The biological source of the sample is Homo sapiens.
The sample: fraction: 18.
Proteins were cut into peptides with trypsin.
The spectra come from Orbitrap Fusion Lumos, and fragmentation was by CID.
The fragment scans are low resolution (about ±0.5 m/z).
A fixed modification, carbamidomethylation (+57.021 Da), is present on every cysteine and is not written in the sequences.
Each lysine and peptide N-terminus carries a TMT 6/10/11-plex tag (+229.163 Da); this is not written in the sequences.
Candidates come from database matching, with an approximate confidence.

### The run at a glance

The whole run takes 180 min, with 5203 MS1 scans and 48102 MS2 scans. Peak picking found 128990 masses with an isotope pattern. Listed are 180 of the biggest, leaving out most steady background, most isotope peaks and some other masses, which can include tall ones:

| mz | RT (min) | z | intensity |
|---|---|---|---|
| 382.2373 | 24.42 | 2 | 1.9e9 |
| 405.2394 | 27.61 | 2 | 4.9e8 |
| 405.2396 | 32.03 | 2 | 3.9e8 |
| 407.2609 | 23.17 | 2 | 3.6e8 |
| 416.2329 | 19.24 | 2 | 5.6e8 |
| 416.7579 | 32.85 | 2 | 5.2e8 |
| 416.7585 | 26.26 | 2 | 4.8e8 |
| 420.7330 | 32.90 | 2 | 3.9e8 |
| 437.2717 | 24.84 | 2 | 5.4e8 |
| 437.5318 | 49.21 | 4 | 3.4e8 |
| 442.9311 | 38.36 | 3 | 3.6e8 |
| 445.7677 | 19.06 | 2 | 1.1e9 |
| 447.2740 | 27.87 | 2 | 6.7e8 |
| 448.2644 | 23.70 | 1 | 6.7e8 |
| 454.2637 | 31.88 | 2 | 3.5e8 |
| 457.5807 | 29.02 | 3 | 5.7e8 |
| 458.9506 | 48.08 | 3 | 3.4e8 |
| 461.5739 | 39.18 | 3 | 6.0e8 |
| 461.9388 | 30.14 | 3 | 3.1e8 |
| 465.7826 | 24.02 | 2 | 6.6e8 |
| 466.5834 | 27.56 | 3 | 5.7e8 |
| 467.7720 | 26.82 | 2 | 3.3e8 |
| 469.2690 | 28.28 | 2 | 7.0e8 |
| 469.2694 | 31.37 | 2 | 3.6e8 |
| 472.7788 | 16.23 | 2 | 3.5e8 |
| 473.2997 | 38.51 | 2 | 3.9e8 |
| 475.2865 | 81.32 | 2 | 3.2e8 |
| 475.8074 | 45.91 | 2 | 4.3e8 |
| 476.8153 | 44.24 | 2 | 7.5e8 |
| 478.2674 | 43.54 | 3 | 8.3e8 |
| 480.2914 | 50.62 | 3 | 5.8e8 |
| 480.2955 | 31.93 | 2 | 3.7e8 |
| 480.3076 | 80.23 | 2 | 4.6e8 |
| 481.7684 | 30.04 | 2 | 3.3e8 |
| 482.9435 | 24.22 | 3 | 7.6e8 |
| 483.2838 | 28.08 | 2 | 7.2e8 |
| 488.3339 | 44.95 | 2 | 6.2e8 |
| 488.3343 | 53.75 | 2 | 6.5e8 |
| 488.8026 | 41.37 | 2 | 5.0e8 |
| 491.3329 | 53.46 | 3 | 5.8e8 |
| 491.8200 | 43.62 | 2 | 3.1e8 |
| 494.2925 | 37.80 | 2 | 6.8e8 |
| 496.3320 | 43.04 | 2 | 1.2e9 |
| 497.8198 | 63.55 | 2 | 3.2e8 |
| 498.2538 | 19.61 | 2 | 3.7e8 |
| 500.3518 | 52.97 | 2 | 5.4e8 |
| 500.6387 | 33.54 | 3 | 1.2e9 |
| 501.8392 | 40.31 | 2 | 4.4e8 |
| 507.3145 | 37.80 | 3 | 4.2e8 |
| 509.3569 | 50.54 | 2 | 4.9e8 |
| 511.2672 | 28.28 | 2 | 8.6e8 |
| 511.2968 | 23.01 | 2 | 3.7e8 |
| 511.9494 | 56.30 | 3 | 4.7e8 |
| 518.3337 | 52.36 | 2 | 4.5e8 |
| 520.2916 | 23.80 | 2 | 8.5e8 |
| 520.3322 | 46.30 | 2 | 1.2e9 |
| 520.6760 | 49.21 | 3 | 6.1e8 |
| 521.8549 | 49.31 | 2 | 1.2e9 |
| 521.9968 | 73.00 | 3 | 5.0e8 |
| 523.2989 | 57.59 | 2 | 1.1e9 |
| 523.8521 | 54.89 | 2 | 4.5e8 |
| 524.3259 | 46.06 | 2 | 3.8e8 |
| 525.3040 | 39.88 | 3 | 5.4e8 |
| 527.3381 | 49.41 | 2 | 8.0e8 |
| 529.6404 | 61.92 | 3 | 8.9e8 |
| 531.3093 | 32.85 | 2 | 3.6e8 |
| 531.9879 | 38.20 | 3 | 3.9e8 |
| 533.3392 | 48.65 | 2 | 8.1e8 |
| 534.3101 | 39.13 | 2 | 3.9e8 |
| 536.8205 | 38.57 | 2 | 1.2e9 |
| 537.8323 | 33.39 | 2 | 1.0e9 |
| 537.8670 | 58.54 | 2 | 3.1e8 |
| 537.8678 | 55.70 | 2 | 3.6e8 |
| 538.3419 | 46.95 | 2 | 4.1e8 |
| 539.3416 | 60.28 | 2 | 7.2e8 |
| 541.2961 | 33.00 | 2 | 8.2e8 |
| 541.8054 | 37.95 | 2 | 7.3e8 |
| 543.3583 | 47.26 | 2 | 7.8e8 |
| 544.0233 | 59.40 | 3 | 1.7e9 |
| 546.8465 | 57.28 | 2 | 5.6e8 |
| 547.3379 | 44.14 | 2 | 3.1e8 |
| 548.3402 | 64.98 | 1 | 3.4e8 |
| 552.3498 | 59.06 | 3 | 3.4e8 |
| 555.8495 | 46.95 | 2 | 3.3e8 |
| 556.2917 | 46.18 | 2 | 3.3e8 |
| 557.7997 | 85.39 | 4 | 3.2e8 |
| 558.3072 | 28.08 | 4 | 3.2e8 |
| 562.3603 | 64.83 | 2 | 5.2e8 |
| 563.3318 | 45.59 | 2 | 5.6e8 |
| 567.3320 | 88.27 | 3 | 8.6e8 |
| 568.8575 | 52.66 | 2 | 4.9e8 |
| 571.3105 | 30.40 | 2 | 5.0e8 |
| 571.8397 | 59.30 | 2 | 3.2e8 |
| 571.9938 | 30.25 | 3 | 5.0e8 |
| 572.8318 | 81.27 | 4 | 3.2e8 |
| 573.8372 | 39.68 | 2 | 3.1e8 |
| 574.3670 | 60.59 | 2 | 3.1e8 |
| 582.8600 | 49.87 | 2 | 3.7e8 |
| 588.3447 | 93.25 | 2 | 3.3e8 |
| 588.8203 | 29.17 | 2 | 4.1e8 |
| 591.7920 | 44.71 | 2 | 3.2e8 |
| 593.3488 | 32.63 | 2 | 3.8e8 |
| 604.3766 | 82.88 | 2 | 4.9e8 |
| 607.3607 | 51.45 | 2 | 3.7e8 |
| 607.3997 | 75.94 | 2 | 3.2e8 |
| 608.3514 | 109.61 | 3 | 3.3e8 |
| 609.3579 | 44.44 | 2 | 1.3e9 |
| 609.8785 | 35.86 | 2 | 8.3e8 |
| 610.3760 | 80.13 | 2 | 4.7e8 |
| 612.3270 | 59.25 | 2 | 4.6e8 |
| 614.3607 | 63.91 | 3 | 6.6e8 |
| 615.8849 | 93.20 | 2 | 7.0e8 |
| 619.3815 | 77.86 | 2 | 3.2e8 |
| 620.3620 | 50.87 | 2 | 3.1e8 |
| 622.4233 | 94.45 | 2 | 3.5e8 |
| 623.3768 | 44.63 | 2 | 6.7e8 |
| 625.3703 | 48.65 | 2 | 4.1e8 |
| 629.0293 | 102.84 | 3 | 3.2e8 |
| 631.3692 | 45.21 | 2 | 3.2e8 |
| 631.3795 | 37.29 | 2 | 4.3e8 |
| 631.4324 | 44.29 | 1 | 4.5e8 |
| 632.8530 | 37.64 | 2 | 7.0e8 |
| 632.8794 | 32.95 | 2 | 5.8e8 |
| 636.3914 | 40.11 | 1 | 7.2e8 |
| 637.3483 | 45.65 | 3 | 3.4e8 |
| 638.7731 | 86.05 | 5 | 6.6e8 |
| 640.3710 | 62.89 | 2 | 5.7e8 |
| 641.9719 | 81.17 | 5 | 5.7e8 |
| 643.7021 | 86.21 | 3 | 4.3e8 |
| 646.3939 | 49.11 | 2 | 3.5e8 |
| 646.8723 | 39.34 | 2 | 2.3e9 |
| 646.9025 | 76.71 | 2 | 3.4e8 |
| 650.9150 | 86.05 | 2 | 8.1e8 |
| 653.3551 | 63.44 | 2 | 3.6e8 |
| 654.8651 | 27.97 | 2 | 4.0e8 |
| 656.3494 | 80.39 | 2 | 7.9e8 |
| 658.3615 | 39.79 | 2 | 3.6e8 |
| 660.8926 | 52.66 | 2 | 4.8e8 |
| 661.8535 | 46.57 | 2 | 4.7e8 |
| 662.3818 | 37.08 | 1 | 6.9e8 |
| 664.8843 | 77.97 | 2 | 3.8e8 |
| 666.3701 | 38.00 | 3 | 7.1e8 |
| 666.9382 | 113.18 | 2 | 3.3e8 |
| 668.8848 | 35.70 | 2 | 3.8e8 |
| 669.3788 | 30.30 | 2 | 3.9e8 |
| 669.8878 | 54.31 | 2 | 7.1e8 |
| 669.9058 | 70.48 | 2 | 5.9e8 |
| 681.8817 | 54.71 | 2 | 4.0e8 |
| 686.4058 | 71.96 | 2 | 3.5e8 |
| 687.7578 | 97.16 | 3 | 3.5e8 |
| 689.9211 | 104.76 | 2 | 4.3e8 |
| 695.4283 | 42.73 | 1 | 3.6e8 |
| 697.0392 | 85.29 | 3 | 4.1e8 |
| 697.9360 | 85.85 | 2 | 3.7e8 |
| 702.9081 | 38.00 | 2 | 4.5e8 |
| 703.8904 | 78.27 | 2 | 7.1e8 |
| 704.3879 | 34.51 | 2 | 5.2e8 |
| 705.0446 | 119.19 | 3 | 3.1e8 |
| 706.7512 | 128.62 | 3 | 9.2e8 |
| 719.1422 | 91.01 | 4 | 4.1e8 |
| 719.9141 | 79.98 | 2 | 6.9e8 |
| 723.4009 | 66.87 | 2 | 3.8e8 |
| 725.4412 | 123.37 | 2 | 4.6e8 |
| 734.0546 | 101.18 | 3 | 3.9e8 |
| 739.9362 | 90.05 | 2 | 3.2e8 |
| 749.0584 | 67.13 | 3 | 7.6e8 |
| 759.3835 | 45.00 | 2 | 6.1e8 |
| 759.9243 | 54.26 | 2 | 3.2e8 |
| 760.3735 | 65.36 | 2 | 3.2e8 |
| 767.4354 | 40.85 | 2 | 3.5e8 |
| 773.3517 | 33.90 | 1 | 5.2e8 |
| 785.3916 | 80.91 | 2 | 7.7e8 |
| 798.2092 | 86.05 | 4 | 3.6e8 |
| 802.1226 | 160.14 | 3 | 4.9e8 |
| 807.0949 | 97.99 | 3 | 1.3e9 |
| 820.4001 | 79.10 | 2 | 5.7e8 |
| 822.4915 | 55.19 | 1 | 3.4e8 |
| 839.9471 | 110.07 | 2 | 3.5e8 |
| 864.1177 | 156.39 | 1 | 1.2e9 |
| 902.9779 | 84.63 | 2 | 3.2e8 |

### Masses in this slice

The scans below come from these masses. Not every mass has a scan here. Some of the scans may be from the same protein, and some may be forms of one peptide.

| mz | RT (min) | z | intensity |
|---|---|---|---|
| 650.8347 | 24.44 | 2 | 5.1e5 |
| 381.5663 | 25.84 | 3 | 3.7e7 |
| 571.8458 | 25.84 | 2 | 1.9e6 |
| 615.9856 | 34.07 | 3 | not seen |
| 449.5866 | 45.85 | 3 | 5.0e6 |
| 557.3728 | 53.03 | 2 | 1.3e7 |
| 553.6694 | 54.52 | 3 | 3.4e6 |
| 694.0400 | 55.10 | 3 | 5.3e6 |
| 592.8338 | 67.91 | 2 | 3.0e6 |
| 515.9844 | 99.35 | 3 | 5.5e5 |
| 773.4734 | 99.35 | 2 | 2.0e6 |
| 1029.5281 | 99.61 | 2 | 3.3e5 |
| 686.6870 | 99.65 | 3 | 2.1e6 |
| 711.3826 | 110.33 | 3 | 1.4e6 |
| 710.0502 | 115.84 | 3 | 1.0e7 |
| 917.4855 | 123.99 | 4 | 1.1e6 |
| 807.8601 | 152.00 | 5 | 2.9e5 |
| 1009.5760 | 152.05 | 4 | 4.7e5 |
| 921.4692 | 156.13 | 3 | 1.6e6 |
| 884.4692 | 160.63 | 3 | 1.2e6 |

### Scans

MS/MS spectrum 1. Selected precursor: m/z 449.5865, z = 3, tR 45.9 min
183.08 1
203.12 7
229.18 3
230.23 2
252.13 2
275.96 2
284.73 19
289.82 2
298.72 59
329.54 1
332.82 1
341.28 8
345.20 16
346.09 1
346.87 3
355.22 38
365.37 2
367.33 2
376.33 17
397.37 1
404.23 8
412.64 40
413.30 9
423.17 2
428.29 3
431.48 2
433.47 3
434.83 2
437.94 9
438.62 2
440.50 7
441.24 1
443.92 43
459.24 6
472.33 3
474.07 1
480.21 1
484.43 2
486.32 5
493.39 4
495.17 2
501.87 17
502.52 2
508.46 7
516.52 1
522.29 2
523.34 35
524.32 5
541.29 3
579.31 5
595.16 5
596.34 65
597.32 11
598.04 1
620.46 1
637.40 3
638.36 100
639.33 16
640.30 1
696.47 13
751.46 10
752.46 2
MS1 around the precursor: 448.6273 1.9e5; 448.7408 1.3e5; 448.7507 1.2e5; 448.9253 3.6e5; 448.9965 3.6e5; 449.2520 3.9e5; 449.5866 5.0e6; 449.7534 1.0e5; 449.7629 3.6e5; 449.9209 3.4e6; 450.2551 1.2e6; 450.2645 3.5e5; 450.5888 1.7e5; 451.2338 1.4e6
Possible identities: {"DNHIDFK": "high"}
Source protein: Ubiquitin carboxyl-terminal hydrolase 32 (USP32, Q8NFA0)
Explained peaks:
m/z 298.72: b3(2+)
m/z 345.20: b1
m/z 355.22: b4(2+)
m/z 367.33: y4-18(2+)
m/z 376.33: y1
m/z 412.64: b5(2+)
m/z 443.92: p-18(3+)
m/z 459.24: b2
m/z 486.32: b6(2+)
m/z 501.87: y6(2+)
m/z 523.34: y2
m/z 524.32: y2+i
m/z 579.31: b3-17
m/z 596.34: b3
m/z 597.32: b3+i
m/z 638.36: y3
m/z 639.33: y3+i
m/z 751.46: y4
m/z 752.46: y4+i

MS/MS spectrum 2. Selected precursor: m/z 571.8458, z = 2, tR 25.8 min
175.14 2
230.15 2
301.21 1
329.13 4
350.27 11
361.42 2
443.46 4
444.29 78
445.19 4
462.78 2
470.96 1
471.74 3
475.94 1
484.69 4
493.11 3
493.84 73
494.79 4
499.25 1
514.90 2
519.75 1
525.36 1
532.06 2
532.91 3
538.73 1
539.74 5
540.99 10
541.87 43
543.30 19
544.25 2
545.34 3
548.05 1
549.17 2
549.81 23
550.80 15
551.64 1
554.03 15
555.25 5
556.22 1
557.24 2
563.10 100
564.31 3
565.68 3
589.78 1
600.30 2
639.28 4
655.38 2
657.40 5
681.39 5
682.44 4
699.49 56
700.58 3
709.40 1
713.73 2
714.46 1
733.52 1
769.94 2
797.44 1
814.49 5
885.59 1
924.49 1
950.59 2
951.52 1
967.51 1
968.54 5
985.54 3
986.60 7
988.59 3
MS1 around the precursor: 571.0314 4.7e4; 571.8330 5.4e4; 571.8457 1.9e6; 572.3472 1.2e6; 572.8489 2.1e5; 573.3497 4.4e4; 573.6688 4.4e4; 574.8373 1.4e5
Possible identities: {"VDVRPATR": "fairly high"}
Source protein: Cleavage and polyadenylation specificity factor subunit 7 (CPSF7, Q8N684)
Explained peaks:
m/z 350.27: y6(2+) or b4(2+)
m/z 444.29: y4 or b2
m/z 543.30: b3
m/z 544.25: b3+i
m/z 563.10: p-18(2+)
m/z 699.49: y6
m/z 700.58: y6+i
m/z 814.49: y7
m/z 950.59: b7-18
m/z 968.54: b7

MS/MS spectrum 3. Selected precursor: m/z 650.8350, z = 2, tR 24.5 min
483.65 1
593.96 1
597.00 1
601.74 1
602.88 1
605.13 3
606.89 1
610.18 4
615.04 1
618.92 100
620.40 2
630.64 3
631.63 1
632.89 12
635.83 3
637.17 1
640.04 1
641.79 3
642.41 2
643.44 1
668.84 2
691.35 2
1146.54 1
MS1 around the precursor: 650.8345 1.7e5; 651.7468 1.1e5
Possible identities: {"SMNESM(ox)K": "low"}
Source protein: Plasminogen receptor (KT) (PLGRKT, Q9HBL7), if the peptide is right
Explained peaks:
m/z 610.18: y3
m/z 641.79: p-18(2+)

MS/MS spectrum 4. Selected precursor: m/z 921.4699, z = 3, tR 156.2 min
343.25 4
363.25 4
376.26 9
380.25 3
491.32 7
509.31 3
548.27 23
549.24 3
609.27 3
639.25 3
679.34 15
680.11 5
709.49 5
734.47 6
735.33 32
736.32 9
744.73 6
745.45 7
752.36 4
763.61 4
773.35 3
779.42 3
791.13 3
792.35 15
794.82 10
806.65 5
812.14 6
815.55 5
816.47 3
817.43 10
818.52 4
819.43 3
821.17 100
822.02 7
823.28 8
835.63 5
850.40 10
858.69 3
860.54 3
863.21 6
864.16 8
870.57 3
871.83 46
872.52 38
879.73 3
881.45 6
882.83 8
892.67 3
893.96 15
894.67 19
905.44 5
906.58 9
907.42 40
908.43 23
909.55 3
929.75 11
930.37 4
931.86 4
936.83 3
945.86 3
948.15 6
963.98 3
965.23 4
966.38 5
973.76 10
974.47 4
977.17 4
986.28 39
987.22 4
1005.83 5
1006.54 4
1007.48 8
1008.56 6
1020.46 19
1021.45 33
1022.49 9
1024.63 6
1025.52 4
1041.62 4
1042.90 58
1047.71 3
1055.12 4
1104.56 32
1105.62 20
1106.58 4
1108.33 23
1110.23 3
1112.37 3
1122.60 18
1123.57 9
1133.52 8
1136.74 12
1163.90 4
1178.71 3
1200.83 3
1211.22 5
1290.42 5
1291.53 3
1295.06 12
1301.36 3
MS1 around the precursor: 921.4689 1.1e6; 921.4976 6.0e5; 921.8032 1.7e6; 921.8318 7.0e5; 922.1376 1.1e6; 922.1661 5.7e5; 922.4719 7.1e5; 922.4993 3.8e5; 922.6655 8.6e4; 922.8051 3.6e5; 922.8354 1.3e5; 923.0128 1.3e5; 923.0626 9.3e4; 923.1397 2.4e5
Possible identities: {"IPS(ph)PIGFTPGPQQLLGDPFQGMR": "fairly high"}
Source protein: Eukaryotic translation initiation factor 4E transporter (EIF4ENIF1, Q9NRA8)
Explained peaks:
m/z 343.25: b1
m/z 363.25: y3
m/z 491.32: y4
m/z 509.31: b3-98
m/z 735.33: y6
m/z 736.32: y6+i
m/z 817.43: b5
m/z 818.52: b5+i
m/z 821.17: y15(2+)
m/z 823.28: b14-98(2+)
m/z 850.40: y7
m/z 871.83: b14(2+) or y16(2+)
m/z 907.42: y8
m/z 908.43: y8+i
m/z 973.76: y18(2+)
m/z 1020.46: y9
m/z 1021.45: b7
m/z 1022.49: b7+i
m/z 1024.63: b8-98
m/z 1025.52: b8-98+i
m/z 1104.56: b8-18
m/z 1105.62: b8-18+i
m/z 1122.60: b8
m/z 1123.57: b8+i
m/z 1133.52: y10
m/z 1136.74: b19(2+)
m/z 1178.71: b10-98
m/z 1295.06: b22(2+)

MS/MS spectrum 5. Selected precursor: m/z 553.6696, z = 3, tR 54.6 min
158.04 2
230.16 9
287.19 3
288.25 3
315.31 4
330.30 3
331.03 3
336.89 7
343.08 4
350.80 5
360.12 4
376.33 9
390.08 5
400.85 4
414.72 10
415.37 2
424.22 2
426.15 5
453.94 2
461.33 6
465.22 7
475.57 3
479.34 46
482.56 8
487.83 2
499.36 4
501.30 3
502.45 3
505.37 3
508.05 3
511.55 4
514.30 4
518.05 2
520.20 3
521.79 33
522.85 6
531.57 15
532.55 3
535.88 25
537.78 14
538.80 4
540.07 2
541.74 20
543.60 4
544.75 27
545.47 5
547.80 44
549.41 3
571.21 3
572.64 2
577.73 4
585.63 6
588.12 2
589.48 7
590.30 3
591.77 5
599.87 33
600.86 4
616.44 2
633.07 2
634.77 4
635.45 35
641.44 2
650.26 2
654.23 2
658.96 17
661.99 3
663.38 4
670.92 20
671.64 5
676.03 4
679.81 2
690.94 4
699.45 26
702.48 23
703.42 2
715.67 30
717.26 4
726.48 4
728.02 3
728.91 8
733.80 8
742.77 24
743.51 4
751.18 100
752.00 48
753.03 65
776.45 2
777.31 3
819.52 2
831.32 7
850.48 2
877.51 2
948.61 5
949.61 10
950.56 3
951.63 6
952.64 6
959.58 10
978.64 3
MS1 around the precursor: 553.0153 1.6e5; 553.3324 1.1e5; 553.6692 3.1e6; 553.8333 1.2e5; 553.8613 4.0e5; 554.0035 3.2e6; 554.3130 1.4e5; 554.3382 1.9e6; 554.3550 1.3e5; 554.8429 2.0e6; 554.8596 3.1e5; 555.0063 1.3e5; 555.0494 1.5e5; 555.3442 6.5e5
Possible identities: {"LKQELQAAGSR": "high"}
Source protein: KN motif and ankyrin repeat domain-containing protein 1 (KANK1, Q14678)
Explained peaks:
m/z 414.72: b3(2+)
m/z 461.33: y5
m/z 479.34: b4(2+)
m/z 535.88: b5(2+)
m/z 547.80: p-18(3+)
m/z 599.87: b6(2+)
m/z 635.45: b7(2+)
m/z 658.96: y10(2+)
m/z 670.92: b8(2+)
m/z 699.45: b9(2+)
m/z 702.48: y7
m/z 703.42: y7+i
m/z 742.77: b10(2+)
m/z 959.58: y9

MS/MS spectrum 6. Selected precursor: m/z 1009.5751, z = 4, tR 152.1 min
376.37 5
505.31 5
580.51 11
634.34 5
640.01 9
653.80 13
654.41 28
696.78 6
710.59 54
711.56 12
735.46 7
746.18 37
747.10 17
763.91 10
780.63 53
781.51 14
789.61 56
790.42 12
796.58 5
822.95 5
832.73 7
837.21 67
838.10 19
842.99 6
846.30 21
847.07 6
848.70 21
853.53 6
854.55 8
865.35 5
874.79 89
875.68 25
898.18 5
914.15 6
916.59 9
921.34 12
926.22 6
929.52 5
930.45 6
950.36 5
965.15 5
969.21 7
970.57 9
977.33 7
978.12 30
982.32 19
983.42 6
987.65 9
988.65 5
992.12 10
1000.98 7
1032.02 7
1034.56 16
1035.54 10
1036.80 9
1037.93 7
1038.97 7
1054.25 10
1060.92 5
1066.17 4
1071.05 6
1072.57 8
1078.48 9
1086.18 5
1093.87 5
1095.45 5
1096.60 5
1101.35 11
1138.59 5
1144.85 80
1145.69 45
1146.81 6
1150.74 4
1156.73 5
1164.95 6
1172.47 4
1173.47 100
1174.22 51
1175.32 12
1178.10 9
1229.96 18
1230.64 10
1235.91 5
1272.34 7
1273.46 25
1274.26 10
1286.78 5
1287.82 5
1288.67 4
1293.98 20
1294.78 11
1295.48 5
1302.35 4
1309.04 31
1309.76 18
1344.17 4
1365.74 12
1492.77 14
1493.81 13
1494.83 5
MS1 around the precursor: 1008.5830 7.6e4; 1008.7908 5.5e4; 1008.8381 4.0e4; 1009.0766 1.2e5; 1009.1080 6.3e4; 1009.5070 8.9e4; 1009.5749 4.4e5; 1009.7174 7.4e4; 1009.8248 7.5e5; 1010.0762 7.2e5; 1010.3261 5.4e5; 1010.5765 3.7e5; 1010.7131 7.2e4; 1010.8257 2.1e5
Possible identities: {"SLKEENFIASIGPEVIKPVFDLGETEEK": "high"}
Source protein: Isoform 2 of MAP kinase-activating death domain protein (MADD, Q8WXG6-2) (or a close relative)
Explained peaks:
m/z 376.37: y1
m/z 505.31: y2
m/z 580.51: b6(2+)
m/z 634.34: y3
m/z 653.80: b7(2+)
m/z 710.59: b8(2+)
m/z 735.46: y4
m/z 746.18: b9(2+)
m/z 789.61: b10(2+)
m/z 846.30: b11(2+) or y5-18
m/z 848.70: b17(3+)
m/z 874.79: b12(2+)
m/z 916.59: b4
m/z 921.34: y6
m/z 982.32: y13(2+)
m/z 987.65: b14(2+)
m/z 1034.56: y7
m/z 1035.54: y7+i
m/z 1093.87: b16(2+)
m/z 1101.35: b24(3+)
m/z 1144.85: y16(2+)
m/z 1173.47: y17(2+)
m/z 1229.96: y18(2+)
m/z 1272.34: b17(2+)
m/z 1273.46: y19(2+)
m/z 1309.04: y20(2+)
m/z 1365.74: y21(2+)
m/z 1492.77: y11
m/z 1493.81: y11+i

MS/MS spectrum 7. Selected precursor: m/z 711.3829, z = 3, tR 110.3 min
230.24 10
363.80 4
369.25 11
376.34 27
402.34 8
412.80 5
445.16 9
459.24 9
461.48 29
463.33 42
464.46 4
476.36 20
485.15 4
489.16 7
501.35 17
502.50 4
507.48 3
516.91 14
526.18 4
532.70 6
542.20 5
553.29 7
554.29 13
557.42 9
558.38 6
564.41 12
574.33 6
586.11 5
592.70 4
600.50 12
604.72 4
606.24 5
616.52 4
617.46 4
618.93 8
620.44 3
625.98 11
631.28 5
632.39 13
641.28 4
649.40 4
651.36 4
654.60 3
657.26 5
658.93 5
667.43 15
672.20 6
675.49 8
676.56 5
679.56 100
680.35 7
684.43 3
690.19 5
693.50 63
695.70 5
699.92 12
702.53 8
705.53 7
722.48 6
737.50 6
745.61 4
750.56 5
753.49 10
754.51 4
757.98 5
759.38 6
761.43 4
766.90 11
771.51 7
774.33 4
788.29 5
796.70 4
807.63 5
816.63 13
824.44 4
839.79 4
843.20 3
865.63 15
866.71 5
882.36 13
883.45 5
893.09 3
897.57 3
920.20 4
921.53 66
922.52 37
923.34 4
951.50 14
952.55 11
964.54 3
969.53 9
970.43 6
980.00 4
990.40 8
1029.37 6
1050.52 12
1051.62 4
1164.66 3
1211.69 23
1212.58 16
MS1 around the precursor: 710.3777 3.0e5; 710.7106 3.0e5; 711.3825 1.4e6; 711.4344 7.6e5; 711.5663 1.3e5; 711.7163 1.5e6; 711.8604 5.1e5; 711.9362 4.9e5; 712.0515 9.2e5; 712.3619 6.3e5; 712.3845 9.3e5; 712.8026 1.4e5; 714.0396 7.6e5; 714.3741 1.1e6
Possible identities: {"W(kyn)SFVESLEPSHVVQVR": "fairly high"}
Source protein: Large ribosomal subunit protein mL45 (MRPL45, Q9BRJ2)
Explained peaks:
m/z 369.25: y6(2+)
m/z 402.34: y3
m/z 461.48: y8(2+)
m/z 501.35: y4
m/z 502.50: y4+i
m/z 516.91: y9-18(2+)
m/z 600.50: y5
m/z 625.98: y11(2+)
m/z 737.50: y6
m/z 753.49: b4
m/z 754.51: b4+i
m/z 766.90: b11(2+)
m/z 816.63: b12(2+)
m/z 824.44: y7
m/z 882.36: b5
m/z 883.45: b5+i
m/z 921.53: y8
m/z 922.52: y8+i
m/z 951.50: b6-18
m/z 952.55: b6-18+i
m/z 969.53: b6
m/z 970.43: b6+i
m/z 1050.52: y9
m/z 1051.62: y9+i
m/z 1211.69: b8
m/z 1212.58: b8+i

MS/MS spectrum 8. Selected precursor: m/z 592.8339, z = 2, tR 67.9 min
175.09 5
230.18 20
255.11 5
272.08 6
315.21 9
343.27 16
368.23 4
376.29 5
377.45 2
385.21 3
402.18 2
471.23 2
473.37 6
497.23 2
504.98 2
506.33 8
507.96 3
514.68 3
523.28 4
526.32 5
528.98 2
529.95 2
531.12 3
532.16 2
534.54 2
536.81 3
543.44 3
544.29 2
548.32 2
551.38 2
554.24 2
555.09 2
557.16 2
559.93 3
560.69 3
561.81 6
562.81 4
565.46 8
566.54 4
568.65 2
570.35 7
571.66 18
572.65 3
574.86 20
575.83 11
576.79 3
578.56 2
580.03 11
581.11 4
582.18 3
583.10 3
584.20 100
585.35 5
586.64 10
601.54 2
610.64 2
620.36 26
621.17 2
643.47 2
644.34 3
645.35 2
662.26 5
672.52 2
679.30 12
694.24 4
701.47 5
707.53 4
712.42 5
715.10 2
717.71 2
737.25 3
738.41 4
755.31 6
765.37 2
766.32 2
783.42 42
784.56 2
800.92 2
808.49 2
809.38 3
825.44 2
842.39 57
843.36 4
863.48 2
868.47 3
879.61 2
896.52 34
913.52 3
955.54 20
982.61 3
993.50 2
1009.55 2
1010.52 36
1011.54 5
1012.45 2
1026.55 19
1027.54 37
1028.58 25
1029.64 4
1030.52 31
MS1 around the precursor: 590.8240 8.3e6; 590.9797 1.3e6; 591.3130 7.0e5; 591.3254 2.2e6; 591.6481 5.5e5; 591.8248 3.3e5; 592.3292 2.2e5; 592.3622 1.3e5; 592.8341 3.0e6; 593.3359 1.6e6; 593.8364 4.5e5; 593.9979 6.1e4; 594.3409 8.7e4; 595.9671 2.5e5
Possible identities: {"IYNYLNR": "high"}
Source protein: E3 SUMO-protein ligase ZNF451 (ZNF451, Q9Y4E5)
Explained peaks:
m/z 175.09: y1
m/z 315.21: a1
m/z 343.27: b1
m/z 385.21: y3-17
m/z 506.33: b2
m/z 565.46: y4
m/z 566.54: y4+i
m/z 584.20: p-18(2+)
m/z 620.36: b3
m/z 621.17: b3+i
m/z 679.30: y5
m/z 765.37: b4-18
m/z 783.42: b4
m/z 784.56: b4+i
m/z 825.44: y6-17
m/z 842.39: y6
m/z 843.36: y6+i
m/z 868.47: a5
m/z 896.52: b5
m/z 993.50: b6-17
m/z 1010.52: b6
m/z 1011.54: b6+i

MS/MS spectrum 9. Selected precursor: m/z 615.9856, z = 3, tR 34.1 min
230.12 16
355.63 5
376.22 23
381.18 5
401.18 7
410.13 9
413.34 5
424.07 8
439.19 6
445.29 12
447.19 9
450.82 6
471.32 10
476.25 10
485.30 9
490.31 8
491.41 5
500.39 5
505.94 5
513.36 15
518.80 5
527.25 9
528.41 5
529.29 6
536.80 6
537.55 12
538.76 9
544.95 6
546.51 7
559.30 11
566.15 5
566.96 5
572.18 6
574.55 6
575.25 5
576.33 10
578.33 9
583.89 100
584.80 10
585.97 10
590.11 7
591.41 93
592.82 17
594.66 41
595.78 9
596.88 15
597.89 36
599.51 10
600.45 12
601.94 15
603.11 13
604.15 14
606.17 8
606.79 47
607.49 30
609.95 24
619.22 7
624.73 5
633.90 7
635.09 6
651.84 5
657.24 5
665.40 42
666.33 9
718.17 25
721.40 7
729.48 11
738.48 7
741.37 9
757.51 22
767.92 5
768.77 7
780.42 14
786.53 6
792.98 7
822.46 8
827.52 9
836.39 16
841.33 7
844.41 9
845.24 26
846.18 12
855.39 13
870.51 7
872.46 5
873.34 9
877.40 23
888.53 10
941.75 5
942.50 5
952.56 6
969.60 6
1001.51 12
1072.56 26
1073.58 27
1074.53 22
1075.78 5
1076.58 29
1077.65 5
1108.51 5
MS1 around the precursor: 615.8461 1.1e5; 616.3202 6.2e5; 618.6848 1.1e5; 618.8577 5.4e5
Possible identities: {"VRGPVSGSPDSMNASR": "high"}
Source protein: Inhibitor of nuclear factor kappa-B kinase subunit beta (IKBKB, O14920)
Explained peaks:
m/z 447.19: y4
m/z 485.30: b2 or b8(2+)
m/z 578.33: y5
m/z 591.41: b10(2+)
m/z 665.40: y6
m/z 666.33: y6+i
m/z 738.48: b5
m/z 757.51: b13(2+)
m/z 780.42: y7
m/z 792.98: b14(2+)
m/z 827.52: b15-18(2+)
m/z 836.39: b15(2+)
m/z 877.40: y8
m/z 969.60: b8
m/z 1108.51: y11

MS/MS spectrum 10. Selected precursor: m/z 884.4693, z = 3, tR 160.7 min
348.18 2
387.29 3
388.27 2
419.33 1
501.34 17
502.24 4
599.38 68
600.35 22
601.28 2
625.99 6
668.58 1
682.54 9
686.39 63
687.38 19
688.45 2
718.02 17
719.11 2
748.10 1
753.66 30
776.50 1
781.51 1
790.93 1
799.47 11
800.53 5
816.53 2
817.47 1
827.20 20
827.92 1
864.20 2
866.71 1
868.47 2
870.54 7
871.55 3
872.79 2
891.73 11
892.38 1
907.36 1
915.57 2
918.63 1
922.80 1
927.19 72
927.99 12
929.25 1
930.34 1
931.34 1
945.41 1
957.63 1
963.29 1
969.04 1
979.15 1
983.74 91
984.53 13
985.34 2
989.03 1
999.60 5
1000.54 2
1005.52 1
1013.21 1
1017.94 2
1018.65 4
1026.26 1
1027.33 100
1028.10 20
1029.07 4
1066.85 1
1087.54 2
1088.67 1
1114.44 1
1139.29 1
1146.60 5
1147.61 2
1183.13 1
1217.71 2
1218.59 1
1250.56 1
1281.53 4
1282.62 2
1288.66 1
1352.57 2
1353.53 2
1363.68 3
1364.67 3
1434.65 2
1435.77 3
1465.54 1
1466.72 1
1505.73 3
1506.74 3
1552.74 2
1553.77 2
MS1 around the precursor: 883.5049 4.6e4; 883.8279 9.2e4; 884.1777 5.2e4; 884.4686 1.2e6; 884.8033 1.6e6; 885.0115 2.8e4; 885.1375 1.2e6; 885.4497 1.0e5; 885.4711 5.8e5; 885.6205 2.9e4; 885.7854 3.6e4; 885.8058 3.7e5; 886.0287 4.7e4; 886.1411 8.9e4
Possible identities: {"SAIPAM(ox)VGDYIAAFEAISPDVLR": "high"}
Source protein: KN motif and ankyrin repeat domain-containing protein 1 (KANK1, Q14678)
Explained peaks:
m/z 387.29: y3
m/z 501.34: b3
m/z 599.38: y5
m/z 600.35: y5+i
m/z 682.54: b11(2+)
m/z 686.39: y6
m/z 687.38: y6+i
m/z 718.02: b12(2+)
m/z 753.66: b13(2+)
m/z 799.47: y7
m/z 800.53: y7+i
m/z 816.53: b6
m/z 817.47: b6+i
m/z 827.20: b14(2+)
m/z 870.54: y8
m/z 871.55: y8+i
m/z 891.73: b15(2+)
m/z 915.57: b7
m/z 927.19: b16(2+)
m/z 983.74: b17(2+)
m/z 999.60: y9
m/z 1000.54: y9+i
m/z 1027.33: b18(2+) or y19(2+)
m/z 1146.60: y10
m/z 1147.61: y10+i
m/z 1217.71: y11
m/z 1218.59: y11+i
m/z 1363.68: b11
m/z 1364.67: b11+i
m/z 1505.73: b13

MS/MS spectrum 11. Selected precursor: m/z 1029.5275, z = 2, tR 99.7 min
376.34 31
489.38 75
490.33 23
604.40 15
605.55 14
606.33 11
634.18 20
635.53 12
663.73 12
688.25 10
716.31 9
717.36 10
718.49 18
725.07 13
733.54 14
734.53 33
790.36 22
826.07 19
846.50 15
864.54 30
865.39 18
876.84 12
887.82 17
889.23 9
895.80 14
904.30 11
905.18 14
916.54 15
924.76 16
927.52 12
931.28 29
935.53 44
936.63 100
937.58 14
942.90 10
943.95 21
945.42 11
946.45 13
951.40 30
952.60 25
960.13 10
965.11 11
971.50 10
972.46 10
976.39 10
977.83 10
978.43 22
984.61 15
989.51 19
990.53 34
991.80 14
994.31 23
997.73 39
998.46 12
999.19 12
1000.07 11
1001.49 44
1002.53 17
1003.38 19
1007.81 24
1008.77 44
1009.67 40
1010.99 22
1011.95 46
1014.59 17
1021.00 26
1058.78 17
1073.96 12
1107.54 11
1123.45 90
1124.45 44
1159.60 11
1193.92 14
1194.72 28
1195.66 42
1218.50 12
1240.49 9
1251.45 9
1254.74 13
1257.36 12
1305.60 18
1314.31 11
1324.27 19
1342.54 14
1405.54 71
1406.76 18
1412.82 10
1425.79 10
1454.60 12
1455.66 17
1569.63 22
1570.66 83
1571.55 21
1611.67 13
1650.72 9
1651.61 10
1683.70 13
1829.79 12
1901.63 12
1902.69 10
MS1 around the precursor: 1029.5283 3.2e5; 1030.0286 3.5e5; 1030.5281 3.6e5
Possible identities: {"SMGETESGDAFLDLK": "high"}
Source protein: Eukaryotic translation initiation factor 4E transporter (EIF4ENIF1, Q9NRA8)
Explained peaks:
m/z 376.34: y1
m/z 489.38: y2
m/z 490.33: y2+i
m/z 604.40: y3
m/z 634.18: b4
m/z 717.36: b5-18 or y4
m/z 846.50: b6-18 or y5-18
m/z 864.54: y5 or b6
m/z 935.53: y6
m/z 951.40: b7
m/z 990.53: b8-18
m/z 1107.54: y8
m/z 1123.45: b9
m/z 1124.45: b9+i
m/z 1194.72: y9
m/z 1454.60: b12
m/z 1569.63: b13

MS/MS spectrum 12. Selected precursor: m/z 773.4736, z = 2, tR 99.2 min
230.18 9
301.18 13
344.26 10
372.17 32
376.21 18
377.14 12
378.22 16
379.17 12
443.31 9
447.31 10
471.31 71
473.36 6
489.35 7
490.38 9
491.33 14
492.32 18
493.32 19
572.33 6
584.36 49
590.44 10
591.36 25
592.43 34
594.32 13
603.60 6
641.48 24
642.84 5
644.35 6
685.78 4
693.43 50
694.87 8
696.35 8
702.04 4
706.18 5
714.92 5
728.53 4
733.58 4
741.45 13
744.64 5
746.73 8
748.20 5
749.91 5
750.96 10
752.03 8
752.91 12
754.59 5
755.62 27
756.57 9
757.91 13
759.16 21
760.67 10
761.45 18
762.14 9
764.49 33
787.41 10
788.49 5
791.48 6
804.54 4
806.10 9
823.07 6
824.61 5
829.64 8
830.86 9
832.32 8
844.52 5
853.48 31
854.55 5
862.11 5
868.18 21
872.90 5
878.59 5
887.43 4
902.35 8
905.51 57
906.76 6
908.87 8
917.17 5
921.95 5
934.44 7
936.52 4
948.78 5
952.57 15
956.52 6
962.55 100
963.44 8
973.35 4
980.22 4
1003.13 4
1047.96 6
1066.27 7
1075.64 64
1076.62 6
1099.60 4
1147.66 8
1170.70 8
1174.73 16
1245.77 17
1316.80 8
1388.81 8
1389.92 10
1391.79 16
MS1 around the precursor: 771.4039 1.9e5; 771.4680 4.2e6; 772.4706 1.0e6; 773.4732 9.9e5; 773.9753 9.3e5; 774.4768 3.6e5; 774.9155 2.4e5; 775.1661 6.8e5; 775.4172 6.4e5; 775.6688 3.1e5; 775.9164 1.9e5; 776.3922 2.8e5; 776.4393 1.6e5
Possible identities: {"AAVIGPDVFAK": "high"}
Source protein: Epiplakin (EPPK1, P58107)
Explained peaks:
m/z 301.18: b1
m/z 344.26: a2
m/z 372.17: b2
m/z 376.21: y1
m/z 443.31: a3
m/z 447.31: y2
m/z 471.31: b3
m/z 584.36: b4
m/z 594.32: y3
m/z 641.48: b5
m/z 693.43: y4
m/z 764.49: p-18(2+)
m/z 791.48: y5-17
m/z 853.48: b7
m/z 854.55: b7+i
m/z 887.43: y6-18
m/z 905.51: y6
m/z 952.57: b8
m/z 962.55: y7
m/z 963.44: y7+i
m/z 1075.64: y8
m/z 1076.62: y8+i
m/z 1099.60: b9
m/z 1170.70: b10
m/z 1174.73: y9
m/z 1245.77: y10

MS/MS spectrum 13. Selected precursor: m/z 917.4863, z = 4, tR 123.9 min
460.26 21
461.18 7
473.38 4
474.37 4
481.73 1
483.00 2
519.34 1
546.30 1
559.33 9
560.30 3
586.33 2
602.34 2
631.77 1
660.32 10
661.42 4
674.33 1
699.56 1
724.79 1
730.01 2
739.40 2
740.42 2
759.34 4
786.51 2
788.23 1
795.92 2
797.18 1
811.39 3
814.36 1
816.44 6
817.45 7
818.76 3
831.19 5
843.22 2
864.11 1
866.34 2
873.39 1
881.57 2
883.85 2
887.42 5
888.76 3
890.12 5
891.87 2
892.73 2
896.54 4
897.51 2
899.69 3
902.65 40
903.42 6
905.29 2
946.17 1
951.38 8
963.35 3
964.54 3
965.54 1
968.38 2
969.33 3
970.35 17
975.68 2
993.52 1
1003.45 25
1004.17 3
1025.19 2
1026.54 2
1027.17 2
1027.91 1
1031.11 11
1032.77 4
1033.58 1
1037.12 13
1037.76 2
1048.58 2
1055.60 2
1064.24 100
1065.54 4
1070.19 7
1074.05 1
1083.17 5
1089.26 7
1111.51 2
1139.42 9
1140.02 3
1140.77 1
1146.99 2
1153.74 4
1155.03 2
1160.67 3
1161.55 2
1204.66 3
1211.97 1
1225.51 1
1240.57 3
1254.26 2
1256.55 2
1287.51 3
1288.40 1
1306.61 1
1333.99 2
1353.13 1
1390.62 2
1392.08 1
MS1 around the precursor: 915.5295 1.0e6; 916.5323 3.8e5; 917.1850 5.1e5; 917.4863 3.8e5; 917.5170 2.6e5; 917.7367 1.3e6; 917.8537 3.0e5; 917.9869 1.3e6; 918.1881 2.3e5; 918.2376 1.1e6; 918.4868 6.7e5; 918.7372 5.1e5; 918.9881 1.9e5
Possible identities: {"TGGQALSTLECVKPYLEGSGCIAGVTVPSTR": "high"}
Source protein: Epiplakin (EPPK1, P58107)
Explained peaks:
m/z 460.26: y4
m/z 461.18: y4+i
m/z 559.33: y5
m/z 560.30: y5+i
m/z 660.32: y6
m/z 661.42: y6+i
m/z 759.34: y7
m/z 816.44: y8
m/z 883.85: y17(2+)
m/z 887.42: y9
m/z 902.65: b13(2+)
m/z 1089.26: b16(2+)
m/z 1153.74: b17(2+)
m/z 1240.57: y21(2+)
m/z 1254.26: b20(2+)

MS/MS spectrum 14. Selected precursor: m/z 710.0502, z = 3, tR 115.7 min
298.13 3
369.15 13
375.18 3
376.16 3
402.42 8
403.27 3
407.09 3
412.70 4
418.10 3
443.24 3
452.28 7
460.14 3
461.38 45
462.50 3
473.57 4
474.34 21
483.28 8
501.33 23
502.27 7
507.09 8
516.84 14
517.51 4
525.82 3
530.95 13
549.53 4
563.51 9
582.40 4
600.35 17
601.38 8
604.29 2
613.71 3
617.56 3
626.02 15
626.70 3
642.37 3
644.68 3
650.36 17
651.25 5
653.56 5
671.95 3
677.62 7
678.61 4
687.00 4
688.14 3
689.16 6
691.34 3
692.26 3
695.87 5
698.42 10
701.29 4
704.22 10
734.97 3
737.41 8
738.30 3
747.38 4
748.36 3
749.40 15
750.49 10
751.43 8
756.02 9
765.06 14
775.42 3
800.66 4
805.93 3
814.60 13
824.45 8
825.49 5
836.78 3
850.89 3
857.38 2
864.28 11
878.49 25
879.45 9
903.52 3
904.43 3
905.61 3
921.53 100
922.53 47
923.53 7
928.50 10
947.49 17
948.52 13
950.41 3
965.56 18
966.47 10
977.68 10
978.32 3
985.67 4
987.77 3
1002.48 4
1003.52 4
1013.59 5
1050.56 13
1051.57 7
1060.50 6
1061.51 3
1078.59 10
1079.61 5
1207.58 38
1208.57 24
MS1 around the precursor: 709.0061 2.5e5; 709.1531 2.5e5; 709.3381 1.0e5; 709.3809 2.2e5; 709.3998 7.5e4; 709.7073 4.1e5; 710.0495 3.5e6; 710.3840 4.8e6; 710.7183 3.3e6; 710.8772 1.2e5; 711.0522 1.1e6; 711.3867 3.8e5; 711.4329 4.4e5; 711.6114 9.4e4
Relative to scan 7, the neutral mass is about 4.00 Da lighter. The peaks in common include scan 7's y5, y6, y6(2+), y7, y8, y8(2+), y9 and y11(2+). Moved by the same mass, divided by the ion's charge: scan 7's b4 to 749.40, b5 to 878.49, b6 to 965.56, b8 to 1207.58, b11(2+) to 765.06.
Possible identities: {"WSFVESLEPSHVVQVR": "high"}
Source protein: Large ribosomal subunit protein mL45 (MRPL45, Q9BRJ2)
Explained peaks:
m/z 369.15: y6(2+)
m/z 461.38: y8(2+)
m/z 501.33: y4
m/z 502.27: y4+i
m/z 516.84: y9-18(2+)
m/z 525.82: y9(2+)
m/z 600.35: y5
m/z 601.38: y5+i
m/z 626.02: y11(2+)
m/z 650.36: b3
m/z 651.25: b3+i
m/z 704.22: p-18(3+)
m/z 737.41: y6
m/z 738.30: y6+i
m/z 749.40: b4
m/z 756.02: b11-18(2+)
m/z 765.06: b11(2+)
m/z 814.60: b12(2+)
m/z 824.45: y7
m/z 825.49: y7+i
m/z 864.28: b13(2+)
m/z 878.49: b5
m/z 879.45: b5+i
m/z 921.53: y8
m/z 922.53: y8+i
m/z 947.49: b6-18
m/z 965.56: b6
m/z 966.47: b6+i
m/z 977.68: b15(2+)
m/z 1050.56: y9
m/z 1051.57: y9+i
m/z 1078.59: b7
m/z 1079.61: b7+i
m/z 1207.58: b8
m/z 1208.57: b8+i

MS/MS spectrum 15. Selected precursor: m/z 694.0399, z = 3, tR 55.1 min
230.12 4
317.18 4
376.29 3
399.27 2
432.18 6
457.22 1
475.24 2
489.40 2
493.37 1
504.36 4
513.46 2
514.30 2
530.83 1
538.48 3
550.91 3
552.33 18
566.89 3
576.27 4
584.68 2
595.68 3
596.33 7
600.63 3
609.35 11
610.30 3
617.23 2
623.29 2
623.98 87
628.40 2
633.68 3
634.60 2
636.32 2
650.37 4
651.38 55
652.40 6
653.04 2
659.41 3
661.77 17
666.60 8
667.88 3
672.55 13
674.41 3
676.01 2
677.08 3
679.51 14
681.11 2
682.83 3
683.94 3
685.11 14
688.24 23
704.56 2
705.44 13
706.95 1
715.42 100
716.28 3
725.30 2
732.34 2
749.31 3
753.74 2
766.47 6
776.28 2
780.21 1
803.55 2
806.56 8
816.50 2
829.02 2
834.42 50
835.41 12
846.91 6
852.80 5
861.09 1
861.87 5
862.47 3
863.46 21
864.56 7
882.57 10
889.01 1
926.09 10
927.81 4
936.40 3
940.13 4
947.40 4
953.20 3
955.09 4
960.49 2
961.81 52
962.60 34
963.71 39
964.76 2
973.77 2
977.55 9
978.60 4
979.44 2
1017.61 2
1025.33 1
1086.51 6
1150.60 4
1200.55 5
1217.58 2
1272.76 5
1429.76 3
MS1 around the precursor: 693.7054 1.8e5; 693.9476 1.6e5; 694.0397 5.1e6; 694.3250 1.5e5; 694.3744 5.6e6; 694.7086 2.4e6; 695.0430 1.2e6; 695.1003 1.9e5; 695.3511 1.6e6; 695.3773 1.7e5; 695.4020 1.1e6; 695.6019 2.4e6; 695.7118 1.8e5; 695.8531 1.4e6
Possible identities: {"SASTEELRNPDFQK": "high"}
Source protein: KN motif and ankyrin repeat domain-containing protein 1 (KANK1, Q14678)
Explained peaks:
m/z 317.18: b1
m/z 376.29: y1
m/z 475.24: b3
m/z 504.36: y2
m/z 552.33: b8(2+)
m/z 576.27: b4
m/z 609.35: b9(2+)
m/z 623.98: y8(2+)
m/z 651.38: y3
m/z 652.40: y3+i
m/z 679.51: y9-18(2+)
m/z 705.44: b5
m/z 715.42: b11(2+)
m/z 766.47: y4
m/z 803.55: y11(2+)
m/z 834.42: b6
m/z 835.41: b6+i
m/z 846.91: y12(2+)
m/z 863.46: y5
m/z 864.56: y5+i
m/z 882.57: y13(2+)
m/z 977.55: y6
m/z 978.60: y6+i
m/z 1429.76: b11

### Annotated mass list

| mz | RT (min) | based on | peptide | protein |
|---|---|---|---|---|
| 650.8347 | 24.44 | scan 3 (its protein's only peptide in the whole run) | SMNESM(ox)K (uncertain) | PLGRKT, if the peptide is right (rests on one peptide) |
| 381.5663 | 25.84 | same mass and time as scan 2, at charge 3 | VDVRPATR | CPSF7 |
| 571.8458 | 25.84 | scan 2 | VDVRPATR | CPSF7 |
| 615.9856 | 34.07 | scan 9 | VRGPVSGSPDSMNASR | IKBKB |
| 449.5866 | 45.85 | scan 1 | DNHIDFK | USP32 |
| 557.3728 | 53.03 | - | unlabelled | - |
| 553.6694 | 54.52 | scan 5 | LKQELQAAGSR | KANK1 |
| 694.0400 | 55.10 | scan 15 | SASTEELRNPDFQK | KANK1 |
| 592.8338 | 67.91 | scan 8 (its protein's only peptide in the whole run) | IYNYLNR | ZNF451 (rests on one peptide) |
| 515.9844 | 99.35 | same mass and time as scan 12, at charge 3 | AAVIGPDVFAK | EPPK1 |
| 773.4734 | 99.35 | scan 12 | AAVIGPDVFAK | EPPK1 |
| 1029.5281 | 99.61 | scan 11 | SMGETESGDAFLDLK | EIF4ENIF1 |
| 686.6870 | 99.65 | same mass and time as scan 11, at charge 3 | SMGETESGDAFLDLK | EIF4ENIF1 |
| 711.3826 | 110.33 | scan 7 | W(kyn)SFVESLEPSHVVQVR | MRPL45 |
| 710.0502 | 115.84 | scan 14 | WSFVESLEPSHVVQVR | MRPL45 |
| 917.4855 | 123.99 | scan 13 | TGGQALSTLECVKPYLEGSGCIAGVTVPSTR | EPPK1 |
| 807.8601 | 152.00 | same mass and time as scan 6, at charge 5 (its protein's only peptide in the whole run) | SLKEENFIASIGPEVIKPVFDLGETEEK | MADD (or a close relative) (rests on one peptide) |
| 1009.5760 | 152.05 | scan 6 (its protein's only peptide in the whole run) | SLKEENFIASIGPEVIKPVFDLGETEEK | MADD (or a close relative) (rests on one peptide) |
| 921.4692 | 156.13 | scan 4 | IPS(ph)PIGFTPGPQQLLGDPFQGMR | EIF4ENIF1 |
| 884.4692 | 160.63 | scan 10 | SAIPAM(ox)VGDYIAAFEAISPDVLR | KANK1 |

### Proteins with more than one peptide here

- Scans 4 and 11: 2 peptides of Eukaryotic translation initiation factor 4E transporter (EIF4ENIF1, Q9NRA8). These scans cover residues 5-19 and 585-607 of its 985 residues.
- Scans 5, 10 and 15: 3 peptides of KN motif and ankyrin repeat domain-containing protein 1 (KANK1, Q14678). These scans cover residues 488-498, 879-892 and 1130-1152 of its 1352 residues.
- Scans 12 and 13: 2 peptides of Epiplakin (EPPK1, P58107). These scans cover residues 670-680 and 1878-1908 of its 5088 residues.